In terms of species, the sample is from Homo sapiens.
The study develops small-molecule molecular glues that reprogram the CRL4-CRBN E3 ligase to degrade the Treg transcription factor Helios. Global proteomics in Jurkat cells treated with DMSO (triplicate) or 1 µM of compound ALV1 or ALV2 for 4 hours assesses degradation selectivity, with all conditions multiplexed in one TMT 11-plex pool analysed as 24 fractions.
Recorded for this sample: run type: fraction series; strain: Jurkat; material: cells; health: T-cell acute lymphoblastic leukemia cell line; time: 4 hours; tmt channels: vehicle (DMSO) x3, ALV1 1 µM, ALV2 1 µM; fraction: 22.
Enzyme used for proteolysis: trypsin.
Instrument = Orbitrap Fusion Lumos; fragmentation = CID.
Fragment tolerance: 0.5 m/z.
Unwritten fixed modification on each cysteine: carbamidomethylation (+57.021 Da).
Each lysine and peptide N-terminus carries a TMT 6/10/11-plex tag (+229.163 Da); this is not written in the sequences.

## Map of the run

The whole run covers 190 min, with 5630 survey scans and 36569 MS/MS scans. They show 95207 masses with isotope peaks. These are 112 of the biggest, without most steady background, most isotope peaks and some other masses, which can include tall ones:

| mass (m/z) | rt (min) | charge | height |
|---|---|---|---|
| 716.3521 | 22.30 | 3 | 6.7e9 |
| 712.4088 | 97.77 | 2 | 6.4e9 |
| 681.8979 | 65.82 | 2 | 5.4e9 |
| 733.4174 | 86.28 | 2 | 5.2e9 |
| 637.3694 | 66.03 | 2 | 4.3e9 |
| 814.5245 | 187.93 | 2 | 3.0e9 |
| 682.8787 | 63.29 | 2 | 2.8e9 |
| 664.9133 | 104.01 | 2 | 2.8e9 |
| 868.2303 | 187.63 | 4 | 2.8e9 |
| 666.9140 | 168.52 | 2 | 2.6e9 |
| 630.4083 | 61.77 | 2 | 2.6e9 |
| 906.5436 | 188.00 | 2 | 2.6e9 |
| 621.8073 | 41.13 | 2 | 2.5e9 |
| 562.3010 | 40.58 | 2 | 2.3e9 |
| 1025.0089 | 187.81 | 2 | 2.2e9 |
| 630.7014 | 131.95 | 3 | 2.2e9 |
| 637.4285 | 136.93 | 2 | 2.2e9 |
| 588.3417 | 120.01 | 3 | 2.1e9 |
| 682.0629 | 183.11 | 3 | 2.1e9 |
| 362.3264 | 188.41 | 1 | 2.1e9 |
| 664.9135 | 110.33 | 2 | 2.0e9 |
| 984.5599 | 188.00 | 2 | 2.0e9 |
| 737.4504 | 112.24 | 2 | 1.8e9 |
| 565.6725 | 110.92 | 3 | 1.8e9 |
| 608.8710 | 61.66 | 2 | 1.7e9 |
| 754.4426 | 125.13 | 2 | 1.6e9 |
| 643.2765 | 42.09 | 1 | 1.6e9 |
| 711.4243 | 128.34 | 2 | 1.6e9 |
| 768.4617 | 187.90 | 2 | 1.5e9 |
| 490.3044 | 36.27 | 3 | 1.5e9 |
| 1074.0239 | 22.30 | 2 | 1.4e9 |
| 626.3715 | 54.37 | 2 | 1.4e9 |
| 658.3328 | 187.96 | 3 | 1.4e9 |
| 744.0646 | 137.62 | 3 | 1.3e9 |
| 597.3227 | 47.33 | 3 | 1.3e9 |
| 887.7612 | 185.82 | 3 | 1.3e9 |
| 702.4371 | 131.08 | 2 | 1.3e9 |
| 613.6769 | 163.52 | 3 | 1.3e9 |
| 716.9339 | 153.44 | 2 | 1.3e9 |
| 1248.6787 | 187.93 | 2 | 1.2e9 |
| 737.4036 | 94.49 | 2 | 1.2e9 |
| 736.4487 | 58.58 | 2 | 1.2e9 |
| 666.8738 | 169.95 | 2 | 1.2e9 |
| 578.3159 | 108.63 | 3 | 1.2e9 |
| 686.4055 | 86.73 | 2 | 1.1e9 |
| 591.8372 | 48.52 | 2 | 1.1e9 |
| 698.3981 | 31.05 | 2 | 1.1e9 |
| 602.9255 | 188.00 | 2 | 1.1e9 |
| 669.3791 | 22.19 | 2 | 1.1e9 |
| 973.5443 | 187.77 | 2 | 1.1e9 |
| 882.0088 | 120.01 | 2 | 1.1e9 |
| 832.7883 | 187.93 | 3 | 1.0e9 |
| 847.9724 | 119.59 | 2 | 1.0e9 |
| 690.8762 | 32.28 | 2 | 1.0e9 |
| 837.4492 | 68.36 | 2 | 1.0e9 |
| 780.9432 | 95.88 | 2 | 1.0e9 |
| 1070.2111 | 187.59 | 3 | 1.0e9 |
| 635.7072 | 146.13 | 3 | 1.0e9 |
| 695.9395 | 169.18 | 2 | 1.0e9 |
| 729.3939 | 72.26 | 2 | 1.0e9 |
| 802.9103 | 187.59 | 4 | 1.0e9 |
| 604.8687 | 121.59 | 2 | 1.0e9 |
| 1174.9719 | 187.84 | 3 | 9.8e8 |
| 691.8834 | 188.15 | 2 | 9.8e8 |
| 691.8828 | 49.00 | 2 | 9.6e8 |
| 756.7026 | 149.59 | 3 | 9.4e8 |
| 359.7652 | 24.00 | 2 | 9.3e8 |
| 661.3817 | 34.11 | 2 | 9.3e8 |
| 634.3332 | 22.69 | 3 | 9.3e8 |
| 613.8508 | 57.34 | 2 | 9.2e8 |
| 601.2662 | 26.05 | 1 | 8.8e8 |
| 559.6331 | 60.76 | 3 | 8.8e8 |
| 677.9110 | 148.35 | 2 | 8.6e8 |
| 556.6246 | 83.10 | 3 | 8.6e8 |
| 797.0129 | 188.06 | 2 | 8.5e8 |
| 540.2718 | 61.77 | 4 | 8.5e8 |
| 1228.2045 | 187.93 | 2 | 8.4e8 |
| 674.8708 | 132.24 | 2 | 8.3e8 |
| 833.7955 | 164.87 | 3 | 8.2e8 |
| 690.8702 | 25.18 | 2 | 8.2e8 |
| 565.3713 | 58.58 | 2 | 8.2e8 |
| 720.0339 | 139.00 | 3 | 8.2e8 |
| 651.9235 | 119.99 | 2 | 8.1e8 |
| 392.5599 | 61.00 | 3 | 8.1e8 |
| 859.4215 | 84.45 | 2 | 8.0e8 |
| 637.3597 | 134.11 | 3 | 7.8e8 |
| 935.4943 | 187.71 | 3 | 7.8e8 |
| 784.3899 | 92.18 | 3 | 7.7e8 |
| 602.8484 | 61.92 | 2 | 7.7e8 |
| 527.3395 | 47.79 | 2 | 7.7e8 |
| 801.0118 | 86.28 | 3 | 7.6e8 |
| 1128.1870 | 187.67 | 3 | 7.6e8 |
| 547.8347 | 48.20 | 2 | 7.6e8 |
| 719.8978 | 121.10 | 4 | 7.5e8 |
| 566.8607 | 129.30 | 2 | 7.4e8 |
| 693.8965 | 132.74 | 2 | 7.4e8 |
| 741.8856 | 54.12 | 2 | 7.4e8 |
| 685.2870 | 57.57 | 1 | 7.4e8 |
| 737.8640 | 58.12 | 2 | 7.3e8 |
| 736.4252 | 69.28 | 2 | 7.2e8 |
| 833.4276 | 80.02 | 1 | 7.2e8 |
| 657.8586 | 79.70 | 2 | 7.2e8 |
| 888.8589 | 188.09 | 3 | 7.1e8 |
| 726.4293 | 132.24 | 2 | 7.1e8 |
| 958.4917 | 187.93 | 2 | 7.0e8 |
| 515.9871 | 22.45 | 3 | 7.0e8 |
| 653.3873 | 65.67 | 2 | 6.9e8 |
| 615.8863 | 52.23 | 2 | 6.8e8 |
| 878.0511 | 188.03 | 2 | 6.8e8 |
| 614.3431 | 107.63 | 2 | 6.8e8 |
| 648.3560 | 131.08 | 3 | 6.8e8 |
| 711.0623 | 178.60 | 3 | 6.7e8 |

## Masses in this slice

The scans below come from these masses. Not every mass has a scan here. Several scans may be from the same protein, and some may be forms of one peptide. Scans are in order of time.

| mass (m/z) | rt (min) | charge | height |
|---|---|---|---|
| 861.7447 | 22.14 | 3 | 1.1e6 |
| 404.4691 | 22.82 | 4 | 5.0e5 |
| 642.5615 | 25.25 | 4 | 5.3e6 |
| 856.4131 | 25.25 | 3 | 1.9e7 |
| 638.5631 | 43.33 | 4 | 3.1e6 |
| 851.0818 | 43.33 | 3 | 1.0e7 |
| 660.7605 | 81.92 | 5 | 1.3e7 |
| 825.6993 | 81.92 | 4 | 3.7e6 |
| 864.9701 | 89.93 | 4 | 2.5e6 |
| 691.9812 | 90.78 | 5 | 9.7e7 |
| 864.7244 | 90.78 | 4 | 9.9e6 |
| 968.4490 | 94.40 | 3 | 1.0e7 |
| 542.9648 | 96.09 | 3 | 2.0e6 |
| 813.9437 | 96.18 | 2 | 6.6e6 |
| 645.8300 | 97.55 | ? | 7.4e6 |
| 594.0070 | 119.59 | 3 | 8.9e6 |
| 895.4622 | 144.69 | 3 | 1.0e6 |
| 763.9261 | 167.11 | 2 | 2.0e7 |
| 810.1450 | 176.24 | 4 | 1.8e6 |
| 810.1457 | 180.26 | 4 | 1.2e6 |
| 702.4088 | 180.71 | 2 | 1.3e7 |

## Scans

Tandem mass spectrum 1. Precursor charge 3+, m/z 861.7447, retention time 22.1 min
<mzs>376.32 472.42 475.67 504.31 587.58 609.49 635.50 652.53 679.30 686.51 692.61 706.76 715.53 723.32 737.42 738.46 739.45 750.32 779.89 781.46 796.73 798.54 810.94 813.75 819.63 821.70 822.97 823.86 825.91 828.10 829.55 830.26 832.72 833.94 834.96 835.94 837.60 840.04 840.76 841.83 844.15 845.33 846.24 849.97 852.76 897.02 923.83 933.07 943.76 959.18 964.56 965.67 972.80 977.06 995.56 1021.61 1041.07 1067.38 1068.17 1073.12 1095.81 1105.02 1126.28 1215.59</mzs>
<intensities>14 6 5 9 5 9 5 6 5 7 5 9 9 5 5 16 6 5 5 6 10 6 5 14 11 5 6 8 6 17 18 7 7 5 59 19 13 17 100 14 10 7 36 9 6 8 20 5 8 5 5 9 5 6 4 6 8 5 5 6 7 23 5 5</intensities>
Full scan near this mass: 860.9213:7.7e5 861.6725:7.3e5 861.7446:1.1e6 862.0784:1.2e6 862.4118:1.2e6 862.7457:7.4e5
Fragment annotation: 376.32 y1 | 472.42 b2 | 504.31 y2 | 609.49 b3 | 715.53 b10 2+ | 737.42 b4 | 738.46 y4 | 739.45 y4 isotope | 837.60 a5 | 923.83 b13 2+ or y13 2+ | 964.56 b6 | 1021.61 b7
Sequence: LEHQQVGCTM(+15.99)CQQSM(+15.99)QK (0.99)

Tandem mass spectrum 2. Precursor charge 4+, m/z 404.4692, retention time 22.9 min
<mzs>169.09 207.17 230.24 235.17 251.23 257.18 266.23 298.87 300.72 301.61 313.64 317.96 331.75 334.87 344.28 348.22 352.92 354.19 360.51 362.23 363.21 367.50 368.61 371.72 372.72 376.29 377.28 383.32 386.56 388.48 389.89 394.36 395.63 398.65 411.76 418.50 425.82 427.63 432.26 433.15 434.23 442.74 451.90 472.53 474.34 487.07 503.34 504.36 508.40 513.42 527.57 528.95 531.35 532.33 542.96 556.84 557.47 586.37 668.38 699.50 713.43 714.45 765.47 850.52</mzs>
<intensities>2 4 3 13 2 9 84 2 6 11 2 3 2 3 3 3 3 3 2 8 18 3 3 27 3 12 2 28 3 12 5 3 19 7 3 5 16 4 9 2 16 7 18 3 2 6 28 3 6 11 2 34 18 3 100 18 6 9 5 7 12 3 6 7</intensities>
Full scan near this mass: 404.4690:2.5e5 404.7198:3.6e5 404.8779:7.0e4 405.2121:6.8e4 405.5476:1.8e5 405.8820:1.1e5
Fragment annotation: 266.23 y5 2+ | 301.61 y8 3+ | 334.87 y6 2+ | 363.21 y3 | 371.72 y10 3+ | 383.32 y7 2+ | 395.63 y11 3+ | 425.82 b6 2+ | 432.26 b2 | 433.15 b2 isotope | 434.23 y4 | 451.90 y8 2+ | 474.34 b7 2+ | 503.34 b3 | 504.36 b3 isotope | 508.40 y9 2+ | 531.35 y5 | 532.33 y5 isotope | 542.96 b8 2+ | 556.84 y10 2+ | 668.38 y6 | 713.43 b5 | 714.45 b5 isotope | 765.47 y7 | 850.52 b6
Sequence: AMAPLHPHPAGMR (0.99)

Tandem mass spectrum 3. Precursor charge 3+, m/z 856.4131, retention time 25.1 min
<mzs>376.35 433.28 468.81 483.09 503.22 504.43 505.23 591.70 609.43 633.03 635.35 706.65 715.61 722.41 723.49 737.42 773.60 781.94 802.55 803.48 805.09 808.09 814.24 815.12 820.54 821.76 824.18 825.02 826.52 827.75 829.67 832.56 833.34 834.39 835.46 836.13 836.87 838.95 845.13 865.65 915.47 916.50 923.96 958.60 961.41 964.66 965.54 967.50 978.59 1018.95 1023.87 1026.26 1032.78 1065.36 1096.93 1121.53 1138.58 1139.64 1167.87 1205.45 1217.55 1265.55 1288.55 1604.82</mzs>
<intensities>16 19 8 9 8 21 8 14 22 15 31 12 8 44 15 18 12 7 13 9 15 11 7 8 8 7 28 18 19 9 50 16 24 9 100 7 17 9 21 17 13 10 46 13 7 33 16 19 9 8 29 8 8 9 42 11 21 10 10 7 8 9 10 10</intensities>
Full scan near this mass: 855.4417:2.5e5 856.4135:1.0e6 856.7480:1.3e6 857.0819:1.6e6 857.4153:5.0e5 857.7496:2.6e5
Relative to scan 1, this peptide measures about 15.99 Da lighter. The peaks in common include that scan's b3, b4, b6, b10 2+, y1 and y2. Moved by the same mass: that scan's y4 to 722.41.
Fragment annotation: 376.35 y1 | 433.28 b5 2+ | 483.09 b6 2+ | 504.43 y2 | 505.23 y2 isotope | 591.70 b8 2+ | 609.43 b3 | 633.03 b9-H2O 2+ | 635.35 y3 | 706.65 b10-H2O 2+ | 715.61 b10 2+ | 722.41 y4 | 723.49 y4 isotope | 737.42 b4 | 802.55 y11 2+ | 832.56 y5-H2O | 865.65 b5 | 964.66 b6 | 965.54 b6 isotope | 978.59 y6 | 1032.78 b15 2+ | 1096.93 b16 2+ | 1121.53 y7-NH3 | 1138.58 y7 | 1139.64 y7 isotope
Sequence: LEHQQVGCTM(+15.99)CQQSMQK (0.99)

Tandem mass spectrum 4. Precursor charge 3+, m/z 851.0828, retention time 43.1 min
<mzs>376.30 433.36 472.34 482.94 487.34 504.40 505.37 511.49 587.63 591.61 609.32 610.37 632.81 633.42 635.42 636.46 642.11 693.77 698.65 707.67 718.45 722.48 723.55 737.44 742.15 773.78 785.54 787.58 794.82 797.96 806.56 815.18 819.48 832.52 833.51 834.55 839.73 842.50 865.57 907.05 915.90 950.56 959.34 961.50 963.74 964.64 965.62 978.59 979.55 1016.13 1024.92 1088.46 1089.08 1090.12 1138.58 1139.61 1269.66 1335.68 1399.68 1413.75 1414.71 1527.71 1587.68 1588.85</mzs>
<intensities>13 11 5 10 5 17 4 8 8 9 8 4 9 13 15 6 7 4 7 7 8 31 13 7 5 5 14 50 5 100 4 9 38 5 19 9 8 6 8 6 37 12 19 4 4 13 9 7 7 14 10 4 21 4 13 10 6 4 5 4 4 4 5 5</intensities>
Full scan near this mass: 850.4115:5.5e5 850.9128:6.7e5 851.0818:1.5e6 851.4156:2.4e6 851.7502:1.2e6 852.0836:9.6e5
Compared with scan 3, this peptide measures about 15.99 Da lighter. Recurring here: that scan's b6 2+, b8 2+, y1, y2, y3, y4, y6 and y7. Shifted by that mass, divided by the ion's charge: that scan's b10 2+ to 707.67, b15 2+ to 1024.92, b16 2+ to 1088.46.
Fragment annotation: 376.30 y1 | 433.36 b5 2+ | 472.34 b2 | 482.94 b6 2+ | 487.34 y2-NH3 | 504.40 y2 | 505.37 y2 isotope | 511.49 b7 2+ | 591.61 b8 2+ | 609.32 b3 | 610.37 b3 isotope | 632.81 b9-H2O 2+ | 635.42 y3 | 636.46 y3 isotope | 642.11 b9 2+ | 707.67 b10 2+ | 722.48 y4 | 723.55 y4 isotope | 737.44 b4 | 785.54 y11-H2O 2+ | 787.58 b11 2+ | 832.52 y5-H2O | 833.51 y5-NH3 | 834.55 y5-NH3 isotope | 842.50 b12-H2O 2+ | 865.57 b5 | 915.90 b13 2+ | 959.34 b14 2+ | 961.50 y6-NH3 | 964.64 b6 | 965.62 b6 isotope | 978.59 y6 | 1024.92 b15 2+ | 1088.46 b16 2+ | 1138.58 y7 | 1139.61 y7 isotope | 1269.66 y8 | 1413.75 b10 | 1587.68 y11 | 1588.85 y11 isotope
Sequence: LEHQQVGCTMCQQSMQK (0.99)

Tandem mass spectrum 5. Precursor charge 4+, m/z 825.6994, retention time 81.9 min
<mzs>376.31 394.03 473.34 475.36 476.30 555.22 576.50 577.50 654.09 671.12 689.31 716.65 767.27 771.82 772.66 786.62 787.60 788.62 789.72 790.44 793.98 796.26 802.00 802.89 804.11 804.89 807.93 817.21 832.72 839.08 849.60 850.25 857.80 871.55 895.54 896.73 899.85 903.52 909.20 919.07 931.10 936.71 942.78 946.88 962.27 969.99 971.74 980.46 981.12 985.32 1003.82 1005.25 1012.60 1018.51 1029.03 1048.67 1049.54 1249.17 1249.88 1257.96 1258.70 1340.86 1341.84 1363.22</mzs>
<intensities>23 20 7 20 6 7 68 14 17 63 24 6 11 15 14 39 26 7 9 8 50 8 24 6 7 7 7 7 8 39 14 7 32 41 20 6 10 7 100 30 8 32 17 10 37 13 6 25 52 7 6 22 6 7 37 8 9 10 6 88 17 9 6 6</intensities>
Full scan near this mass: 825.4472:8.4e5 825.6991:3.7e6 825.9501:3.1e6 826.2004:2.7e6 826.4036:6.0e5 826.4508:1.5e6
Fragment annotation: 376.31 y1 | 394.03 y5 2+ | 475.36 y2 | 476.30 y2 isotope | 576.50 y3 | 577.50 y3 isotope | 654.09 b14 3+ | 671.12 y11 2+ | 689.31 y4 | 786.62 y5 | 802.00 b13 2+ | 839.08 b20 3+ | 849.60 y12 2+ | 871.55 b21 3+ | 909.20 b22 3+ or y13-H2O 2+ | 942.78 b23 3+ | 946.88 y14 2+ | 980.46 b14 2+ | 1003.82 y15 2+ | 1029.03 b15 2+ | 1257.96 b20 2+ | 1340.86 y11 | 1341.84 y11 isotope
Sequence: SEAEEAITSFNGHKPPGSSEPITVK (0.90)

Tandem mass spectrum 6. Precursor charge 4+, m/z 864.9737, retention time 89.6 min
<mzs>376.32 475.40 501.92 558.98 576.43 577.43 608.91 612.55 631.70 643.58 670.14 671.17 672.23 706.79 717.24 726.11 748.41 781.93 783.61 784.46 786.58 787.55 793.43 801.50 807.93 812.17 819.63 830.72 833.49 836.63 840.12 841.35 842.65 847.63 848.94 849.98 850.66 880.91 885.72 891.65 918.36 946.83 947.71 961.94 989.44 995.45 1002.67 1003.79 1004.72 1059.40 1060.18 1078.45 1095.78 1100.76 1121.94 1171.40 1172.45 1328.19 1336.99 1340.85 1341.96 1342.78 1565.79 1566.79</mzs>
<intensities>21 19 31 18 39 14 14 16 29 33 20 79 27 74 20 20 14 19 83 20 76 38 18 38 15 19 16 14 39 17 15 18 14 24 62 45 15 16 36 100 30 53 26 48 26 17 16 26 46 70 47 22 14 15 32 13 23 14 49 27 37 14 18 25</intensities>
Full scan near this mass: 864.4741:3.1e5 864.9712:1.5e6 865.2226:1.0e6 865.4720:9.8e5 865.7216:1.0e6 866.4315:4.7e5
Compared with scan 5, the neutral mass is about 157.10 Da heavier. Shared peaks include scan 5's y1, y2, y3, y5, y11, y11 2+ and y14 2+. Shifted by that mass, divided by the ion's charge: scan 5's b13 2+ to 880.91 (b14 2+ here), b14 2+ to 1059.40 (b15 2+ here), b14 3+ to 706.79 (b15 3+ here).
Fragment annotation: 376.32 y1 | 475.40 y2 | 501.92 b7 2+ or y7 2+ | 576.43 y3 | 577.43 y3 isotope | 608.91 b9 2+ | 612.55 y13 3+ | 631.70 y14 3+ | 670.14 y15 3+ | 671.17 y11 2+ | 706.79 b15 3+ | 726.11 b11 2+ | 783.61 b12 2+ | 786.58 y5 | 787.55 y5 isotope | 812.17 b13 2+ | 880.91 b14 2+ | 918.36 y13 2+ | 946.83 y14 2+ | 1002.67 y7 | 1059.40 b15 2+ | 1328.19 y21 2+ | 1340.85 y11 | 1565.79 b12
Sequence: RSEAEEAITSFN(+0.98)GHKPPGSSEPITVK (0.80)

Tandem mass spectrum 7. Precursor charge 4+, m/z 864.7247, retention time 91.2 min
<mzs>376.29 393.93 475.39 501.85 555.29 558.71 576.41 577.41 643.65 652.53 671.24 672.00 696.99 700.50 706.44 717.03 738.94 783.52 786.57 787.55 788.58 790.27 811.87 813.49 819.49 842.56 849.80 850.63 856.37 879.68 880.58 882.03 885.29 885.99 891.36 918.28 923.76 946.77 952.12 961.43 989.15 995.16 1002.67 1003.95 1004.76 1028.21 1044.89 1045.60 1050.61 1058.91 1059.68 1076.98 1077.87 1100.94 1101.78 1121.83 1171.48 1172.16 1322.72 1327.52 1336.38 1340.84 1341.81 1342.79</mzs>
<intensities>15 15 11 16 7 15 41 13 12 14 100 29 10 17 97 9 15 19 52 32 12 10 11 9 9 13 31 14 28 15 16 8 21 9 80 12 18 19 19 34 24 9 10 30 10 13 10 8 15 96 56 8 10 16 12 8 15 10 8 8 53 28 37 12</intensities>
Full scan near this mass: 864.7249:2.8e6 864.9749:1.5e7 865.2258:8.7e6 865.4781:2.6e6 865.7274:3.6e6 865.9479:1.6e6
Relative to scan 5, this peptide measures about 156.10 Da heavier. Shared peaks include scan 5's y3, y5, y5 2+, y11, y11 2+, y12 2+, y14 2+ and y15 2+. Shifted by that mass, divided by the ion's charge: that scan's b14 2+ to 1058.91 (b15 2+ here), b14 3+ to 706.44 (b15 3+ here).
Fragment annotation: 376.29 y1 | 393.93 y5 2+ | 475.39 y2 | 501.85 b7 2+ or y7 2+ | 576.41 y3 | 577.41 y3 isotope | 652.53 b10 2+ | 671.24 y11 2+ | 706.44 b15 3+ | 786.57 y5 | 787.55 y5 isotope | 811.87 b13 2+ | 849.80 y12 2+ | 918.28 y13 2+ | 946.77 y14 2+ | 1002.67 y7 | 1003.95 y15 2+ | 1058.91 b15 2+ | 1171.48 y18 2+ | 1322.72 y11-H2O | 1340.84 y11
Sequence: RSEAEEAITSFNGHKPPGSSEPITVK (0.99)

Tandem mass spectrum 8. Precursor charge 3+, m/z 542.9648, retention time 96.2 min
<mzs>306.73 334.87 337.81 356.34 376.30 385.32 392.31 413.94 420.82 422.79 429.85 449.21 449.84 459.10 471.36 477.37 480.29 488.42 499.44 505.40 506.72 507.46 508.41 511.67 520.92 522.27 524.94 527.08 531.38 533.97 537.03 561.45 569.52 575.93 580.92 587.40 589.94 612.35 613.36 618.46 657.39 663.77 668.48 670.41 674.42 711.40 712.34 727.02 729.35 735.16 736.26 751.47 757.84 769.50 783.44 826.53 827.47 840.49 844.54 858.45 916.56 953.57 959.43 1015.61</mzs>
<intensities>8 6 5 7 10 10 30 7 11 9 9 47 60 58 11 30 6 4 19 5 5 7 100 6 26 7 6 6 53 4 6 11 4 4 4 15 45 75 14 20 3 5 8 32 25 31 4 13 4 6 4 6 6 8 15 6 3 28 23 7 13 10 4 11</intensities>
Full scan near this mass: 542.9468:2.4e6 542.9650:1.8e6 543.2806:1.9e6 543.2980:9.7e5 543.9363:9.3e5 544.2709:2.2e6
Fragment annotation: 337.81 y6 2+ | 385.32 y3-NH3 or y7-H2O 2+ | 392.31 b4 2+ | 420.82 b5 2+ | 422.79 y8 2+ | 477.37 b6 2+ | 507.46 b2 | 520.92 b7 2+ | 587.40 y5 | 657.39 y6-NH3 | 670.41 b3 or b10 2+ | 674.42 y6 | 727.02 b11 2+ | 769.50 y7-H2O | 783.44 b4 | 826.53 y8-H2O | 840.49 b5 | 844.54 y8 | 953.57 b6
Sequence: YNYIGLSQGNLR (0.99)

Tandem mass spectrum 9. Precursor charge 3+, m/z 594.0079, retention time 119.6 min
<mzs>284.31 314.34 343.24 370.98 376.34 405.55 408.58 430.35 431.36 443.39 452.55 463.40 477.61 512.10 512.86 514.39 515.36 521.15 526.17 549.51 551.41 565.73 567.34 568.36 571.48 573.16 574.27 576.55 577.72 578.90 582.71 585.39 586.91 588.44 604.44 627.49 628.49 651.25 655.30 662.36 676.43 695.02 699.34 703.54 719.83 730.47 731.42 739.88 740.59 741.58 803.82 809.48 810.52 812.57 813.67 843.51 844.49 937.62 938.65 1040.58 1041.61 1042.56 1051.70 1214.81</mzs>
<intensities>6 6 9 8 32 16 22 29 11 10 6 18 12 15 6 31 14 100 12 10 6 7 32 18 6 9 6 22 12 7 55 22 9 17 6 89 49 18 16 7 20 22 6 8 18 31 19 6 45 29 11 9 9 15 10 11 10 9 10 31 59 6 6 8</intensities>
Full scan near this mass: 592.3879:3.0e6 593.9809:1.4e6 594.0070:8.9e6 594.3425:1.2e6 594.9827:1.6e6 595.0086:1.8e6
Fragment annotation: 284.31 y5 2+ | 314.34 b4 2+ | 343.24 y3 | 370.98 b5 2+ | 430.35 y4 | 431.36 y4 isotope | 443.39 b2 | 514.39 b3 | 515.36 b3 isotope | 521.15 y9 2+ | 526.17 b8 2+ | 567.34 y5 | 588.44 precursor-H2O 3+ | 627.49 b4 | 719.83 b11 2+ | 730.47 y6 | 731.42 y6 isotope | 740.59 b5 | 803.82 b13 2+ | 809.48 b6 | 843.51 y7 | 937.62 b7 | 1040.58 y9
Sequence: NVALLS(-18.01)QLYHSPAR (0.85)

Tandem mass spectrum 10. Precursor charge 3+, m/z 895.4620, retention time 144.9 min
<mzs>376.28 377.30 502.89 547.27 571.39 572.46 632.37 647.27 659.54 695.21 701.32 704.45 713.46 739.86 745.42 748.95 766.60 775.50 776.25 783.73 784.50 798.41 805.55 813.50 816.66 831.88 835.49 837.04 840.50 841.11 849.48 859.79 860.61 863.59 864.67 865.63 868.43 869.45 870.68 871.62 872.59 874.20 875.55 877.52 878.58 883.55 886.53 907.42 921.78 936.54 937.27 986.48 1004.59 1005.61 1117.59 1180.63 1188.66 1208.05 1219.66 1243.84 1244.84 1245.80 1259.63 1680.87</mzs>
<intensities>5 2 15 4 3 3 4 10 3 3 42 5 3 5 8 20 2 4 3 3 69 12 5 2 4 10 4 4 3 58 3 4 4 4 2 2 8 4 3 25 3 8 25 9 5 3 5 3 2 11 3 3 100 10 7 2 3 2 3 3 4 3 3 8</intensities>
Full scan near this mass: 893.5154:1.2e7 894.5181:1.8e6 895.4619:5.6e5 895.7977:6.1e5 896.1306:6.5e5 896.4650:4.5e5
Fragment annotation: 502.89 y10 2+ | 704.45 b13-H2O 2+ | 713.46 b13 2+ | 748.95 b14 2+ | 775.50 b15-H2O 2+ | 784.50 b15 2+ | 831.88 b16-H2O 2+ | 835.49 b7 | 841.11 b16 2+ | 907.42 y9 | 936.54 b8 | 986.48 y10-H2O | 1004.59 y10 or y21 2+ | 1117.59 y11 | 1180.63 b10 | 1188.66 y12 | 1259.63 y13 | 1680.87 b16
Sequence: VSSSSGTTPFSSAAALPPGSYASLGR (0.90)

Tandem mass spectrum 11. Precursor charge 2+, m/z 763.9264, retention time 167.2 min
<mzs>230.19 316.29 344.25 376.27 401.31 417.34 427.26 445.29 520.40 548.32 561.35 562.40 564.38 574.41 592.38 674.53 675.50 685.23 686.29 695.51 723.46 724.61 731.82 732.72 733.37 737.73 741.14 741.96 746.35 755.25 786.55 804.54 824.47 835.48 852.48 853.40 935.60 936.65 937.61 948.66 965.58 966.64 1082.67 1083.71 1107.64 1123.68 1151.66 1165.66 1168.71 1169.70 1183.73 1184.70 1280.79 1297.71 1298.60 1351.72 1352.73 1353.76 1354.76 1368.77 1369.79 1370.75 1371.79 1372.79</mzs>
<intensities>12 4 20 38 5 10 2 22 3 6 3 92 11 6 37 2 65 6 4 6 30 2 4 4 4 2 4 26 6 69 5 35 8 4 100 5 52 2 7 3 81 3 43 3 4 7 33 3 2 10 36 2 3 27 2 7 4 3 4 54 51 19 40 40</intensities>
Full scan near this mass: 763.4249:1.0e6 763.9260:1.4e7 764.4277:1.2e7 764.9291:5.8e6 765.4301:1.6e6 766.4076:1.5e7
Fragment annotation: 316.29 a1 | 344.25 b1 | 376.27 y1 | 417.34 a2 | 427.26 b2-H2O | 445.29 b2 | 562.40 y2 | 564.38 a3 | 574.41 b3-H2O | 592.38 b3 | 675.50 y3 | 695.51 a4 | 723.46 b4 | 724.61 b4 isotope | 755.25 precursor-H2O 2+ | 786.55 y4-H2O | 804.54 y4 | 824.47 a5 | 835.48 b5-NH3 | 852.48 b5 | 853.40 b5 isotope | 935.60 y5 | 936.65 y5 isotope | 937.61 a6 | 948.66 b6-NH3 | 965.58 b6 | 966.64 b6 isotope | 1082.67 y6 | 1083.71 y6 isotope | 1123.68 a7 | 1151.66 b7 | 1165.66 y7-H2O | 1183.73 y7 | 1184.70 y7 isotope
Sequence: NTFMEIWK (0.99)

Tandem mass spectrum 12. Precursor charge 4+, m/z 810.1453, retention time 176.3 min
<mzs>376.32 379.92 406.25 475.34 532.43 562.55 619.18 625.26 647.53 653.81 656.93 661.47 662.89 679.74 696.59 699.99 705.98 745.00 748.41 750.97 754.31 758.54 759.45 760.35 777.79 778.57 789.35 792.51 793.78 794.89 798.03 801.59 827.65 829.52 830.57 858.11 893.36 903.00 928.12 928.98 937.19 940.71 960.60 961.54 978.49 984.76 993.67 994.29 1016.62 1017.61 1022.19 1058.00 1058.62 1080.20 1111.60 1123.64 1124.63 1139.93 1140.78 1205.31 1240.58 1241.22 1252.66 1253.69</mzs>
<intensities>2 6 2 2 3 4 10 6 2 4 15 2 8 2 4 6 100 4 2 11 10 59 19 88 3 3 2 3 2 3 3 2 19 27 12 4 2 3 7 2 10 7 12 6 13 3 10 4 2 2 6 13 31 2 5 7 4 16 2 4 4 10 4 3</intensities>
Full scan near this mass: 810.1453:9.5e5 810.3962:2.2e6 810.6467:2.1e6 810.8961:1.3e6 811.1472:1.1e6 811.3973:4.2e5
Fragment annotation: 379.92 y6 2+ | 532.43 y4 | 562.55 y9 2+ | 656.93 b16-H2O 3+ | 661.47 y5 | 696.59 b4 | 705.98 b17 3+ | 754.31 b18-H2O 3+ or y13-NH3 2+ | 758.54 y6 | 759.45 y6 isotope | 760.35 b18 3+ | 827.65 b20 3+ | 829.52 y7 | 830.57 y7 isotope | 858.11 b13 2+ | 937.19 b15 2+ | 960.60 y8 | 961.54 y8 isotope | 978.49 b24 3+ | 993.67 b16 2+ | 1058.00 b17 2+ | 1123.64 y9 | 1124.63 y9 isotope | 1139.93 b18 2+ | 1240.58 b20 2+ | 1252.66 y10 | 1253.69 y10 isotope
Sequence: ESIHDGTVTHTFCGTIEYMAPEILMR (0.99)

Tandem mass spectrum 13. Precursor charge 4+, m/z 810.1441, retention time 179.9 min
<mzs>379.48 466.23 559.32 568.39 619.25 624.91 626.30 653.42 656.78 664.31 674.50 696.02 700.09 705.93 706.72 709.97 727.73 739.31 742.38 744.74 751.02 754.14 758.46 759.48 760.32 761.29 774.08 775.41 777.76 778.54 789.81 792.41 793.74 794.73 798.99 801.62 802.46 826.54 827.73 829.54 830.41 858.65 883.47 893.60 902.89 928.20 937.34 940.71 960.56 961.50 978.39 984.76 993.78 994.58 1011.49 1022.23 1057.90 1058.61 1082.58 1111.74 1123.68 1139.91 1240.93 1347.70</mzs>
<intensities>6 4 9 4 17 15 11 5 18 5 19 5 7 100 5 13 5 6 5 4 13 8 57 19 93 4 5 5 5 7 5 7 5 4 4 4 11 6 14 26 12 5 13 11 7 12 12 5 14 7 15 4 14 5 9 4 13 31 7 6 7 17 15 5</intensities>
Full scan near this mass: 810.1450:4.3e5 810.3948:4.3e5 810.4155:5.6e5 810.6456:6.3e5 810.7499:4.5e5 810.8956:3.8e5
Same precursor as scan 12, but 4 min later. Recurring here: that scan's b18 3+, b20 2+, b20 3+, b24 3+, y6, y7, y8 and y9.
Fragment annotation: 559.32 b3 | 705.93 b17 3+ | 758.46 y6 | 759.48 y6 isotope | 760.32 b18 3+ | 827.73 b20 3+ | 829.54 y7 | 830.41 y7 isotope | 928.20 b15-H2O 2+ | 937.34 b15 2+ | 960.56 y8 | 961.50 y8 isotope | 978.39 b24 3+ | 993.78 b16 2+ | 1057.90 b17 2+ | 1123.68 y9 | 1139.91 b18 2+ | 1240.93 b20 2+ | 1347.70 y11-H2O
Sequence: ESIHDGTVTHTFCGTIEYMAPEILMR (0.99)

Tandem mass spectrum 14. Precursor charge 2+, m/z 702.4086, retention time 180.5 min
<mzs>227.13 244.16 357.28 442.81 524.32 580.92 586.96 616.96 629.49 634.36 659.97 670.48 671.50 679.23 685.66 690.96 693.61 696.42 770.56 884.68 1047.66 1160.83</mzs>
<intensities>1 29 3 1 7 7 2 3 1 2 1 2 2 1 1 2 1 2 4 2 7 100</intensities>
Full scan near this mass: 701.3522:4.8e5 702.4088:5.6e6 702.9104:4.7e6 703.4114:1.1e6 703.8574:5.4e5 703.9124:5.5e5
Fragment annotation: 227.13 y2-NH3 | 244.16 y2 | 357.28 y3 | 634.36 y5 | 770.56 b5 | 884.68 b6 | 1047.66 b7 | 1160.83 b8
Sequence: TNLIVNYLPQ (0.99)

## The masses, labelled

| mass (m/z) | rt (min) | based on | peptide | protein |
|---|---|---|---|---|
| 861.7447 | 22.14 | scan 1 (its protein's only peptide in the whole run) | LEHQQVGCTM(+15.99)CQQSM(+15.99)QK | XAF1 (rests on one peptide) |
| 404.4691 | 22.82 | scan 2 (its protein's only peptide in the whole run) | AMAPLHPHPAGMR | POLDIP3 (rests on one peptide) |
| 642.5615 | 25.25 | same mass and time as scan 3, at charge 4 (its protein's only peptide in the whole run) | LEHQQVGCTM(+15.99)CQQSMQK | XAF1 (rests on one peptide) |
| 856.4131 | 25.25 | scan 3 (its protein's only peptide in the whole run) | LEHQQVGCTM(+15.99)CQQSMQK | XAF1 (rests on one peptide) |
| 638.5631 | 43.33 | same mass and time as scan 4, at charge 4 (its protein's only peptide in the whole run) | LEHQQVGCTMCQQSMQK | XAF1 (rests on one peptide) |
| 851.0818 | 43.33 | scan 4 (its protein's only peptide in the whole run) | LEHQQVGCTMCQQSMQK | XAF1 (rests on one peptide) |
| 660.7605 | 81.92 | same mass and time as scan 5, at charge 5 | SEAEEAITSFNGHKPPGSSEPITVK | ELAVL1 |
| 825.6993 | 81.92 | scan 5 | SEAEEAITSFNGHKPPGSSEPITVK | ELAVL1 |
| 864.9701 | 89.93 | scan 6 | RSEAEEAITSFN(+0.98)GHKPPGSSEPITVK (uncertain) | ELAVL1, if the peptide is right |
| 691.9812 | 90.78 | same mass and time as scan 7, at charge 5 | RSEAEEAITSFNGHKPPGSSEPITVK | ELAVL1 |
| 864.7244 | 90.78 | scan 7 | RSEAEEAITSFNGHKPPGSSEPITVK | ELAVL1 |
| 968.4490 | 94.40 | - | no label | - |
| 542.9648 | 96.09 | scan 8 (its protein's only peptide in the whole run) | YNYIGLSQGNLR | RANBP10 (rests on one peptide) |
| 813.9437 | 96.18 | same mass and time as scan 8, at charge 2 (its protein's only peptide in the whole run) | YNYIGLSQGNLR | RANBP10 (rests on one peptide) |
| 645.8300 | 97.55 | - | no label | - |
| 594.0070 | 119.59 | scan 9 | NVALLS(-18.01)QLYHSPAR | ELAVL1 |
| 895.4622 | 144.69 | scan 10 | VSSSSGTTPFSSAAALPPGSYASLGR | CLASP1 |
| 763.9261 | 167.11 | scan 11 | NTFMEIWK | ADA2 |
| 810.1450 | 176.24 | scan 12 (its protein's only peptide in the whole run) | ESIHDGTVTHTFCGTIEYMAPEILMR | RPS6KB1 (rests on one peptide) |
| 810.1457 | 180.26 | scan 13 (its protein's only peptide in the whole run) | ESIHDGTVTHTFCGTIEYMAPEILMR | RPS6KB1 (rests on one peptide) |
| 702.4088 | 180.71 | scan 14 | TNLIVNYLPQ | ELAVL1 (or a close relative) |

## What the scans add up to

- Scans 5, 7, 9 and 14: 4 peptides of ELAV-like protein 1 (ELAVL1, Q15717). These scans cover residues 20-29, 157-182 and 192-205 of its 326 residues. 1 of the peptides could also come from a close relative. Scan 6 may belong here too.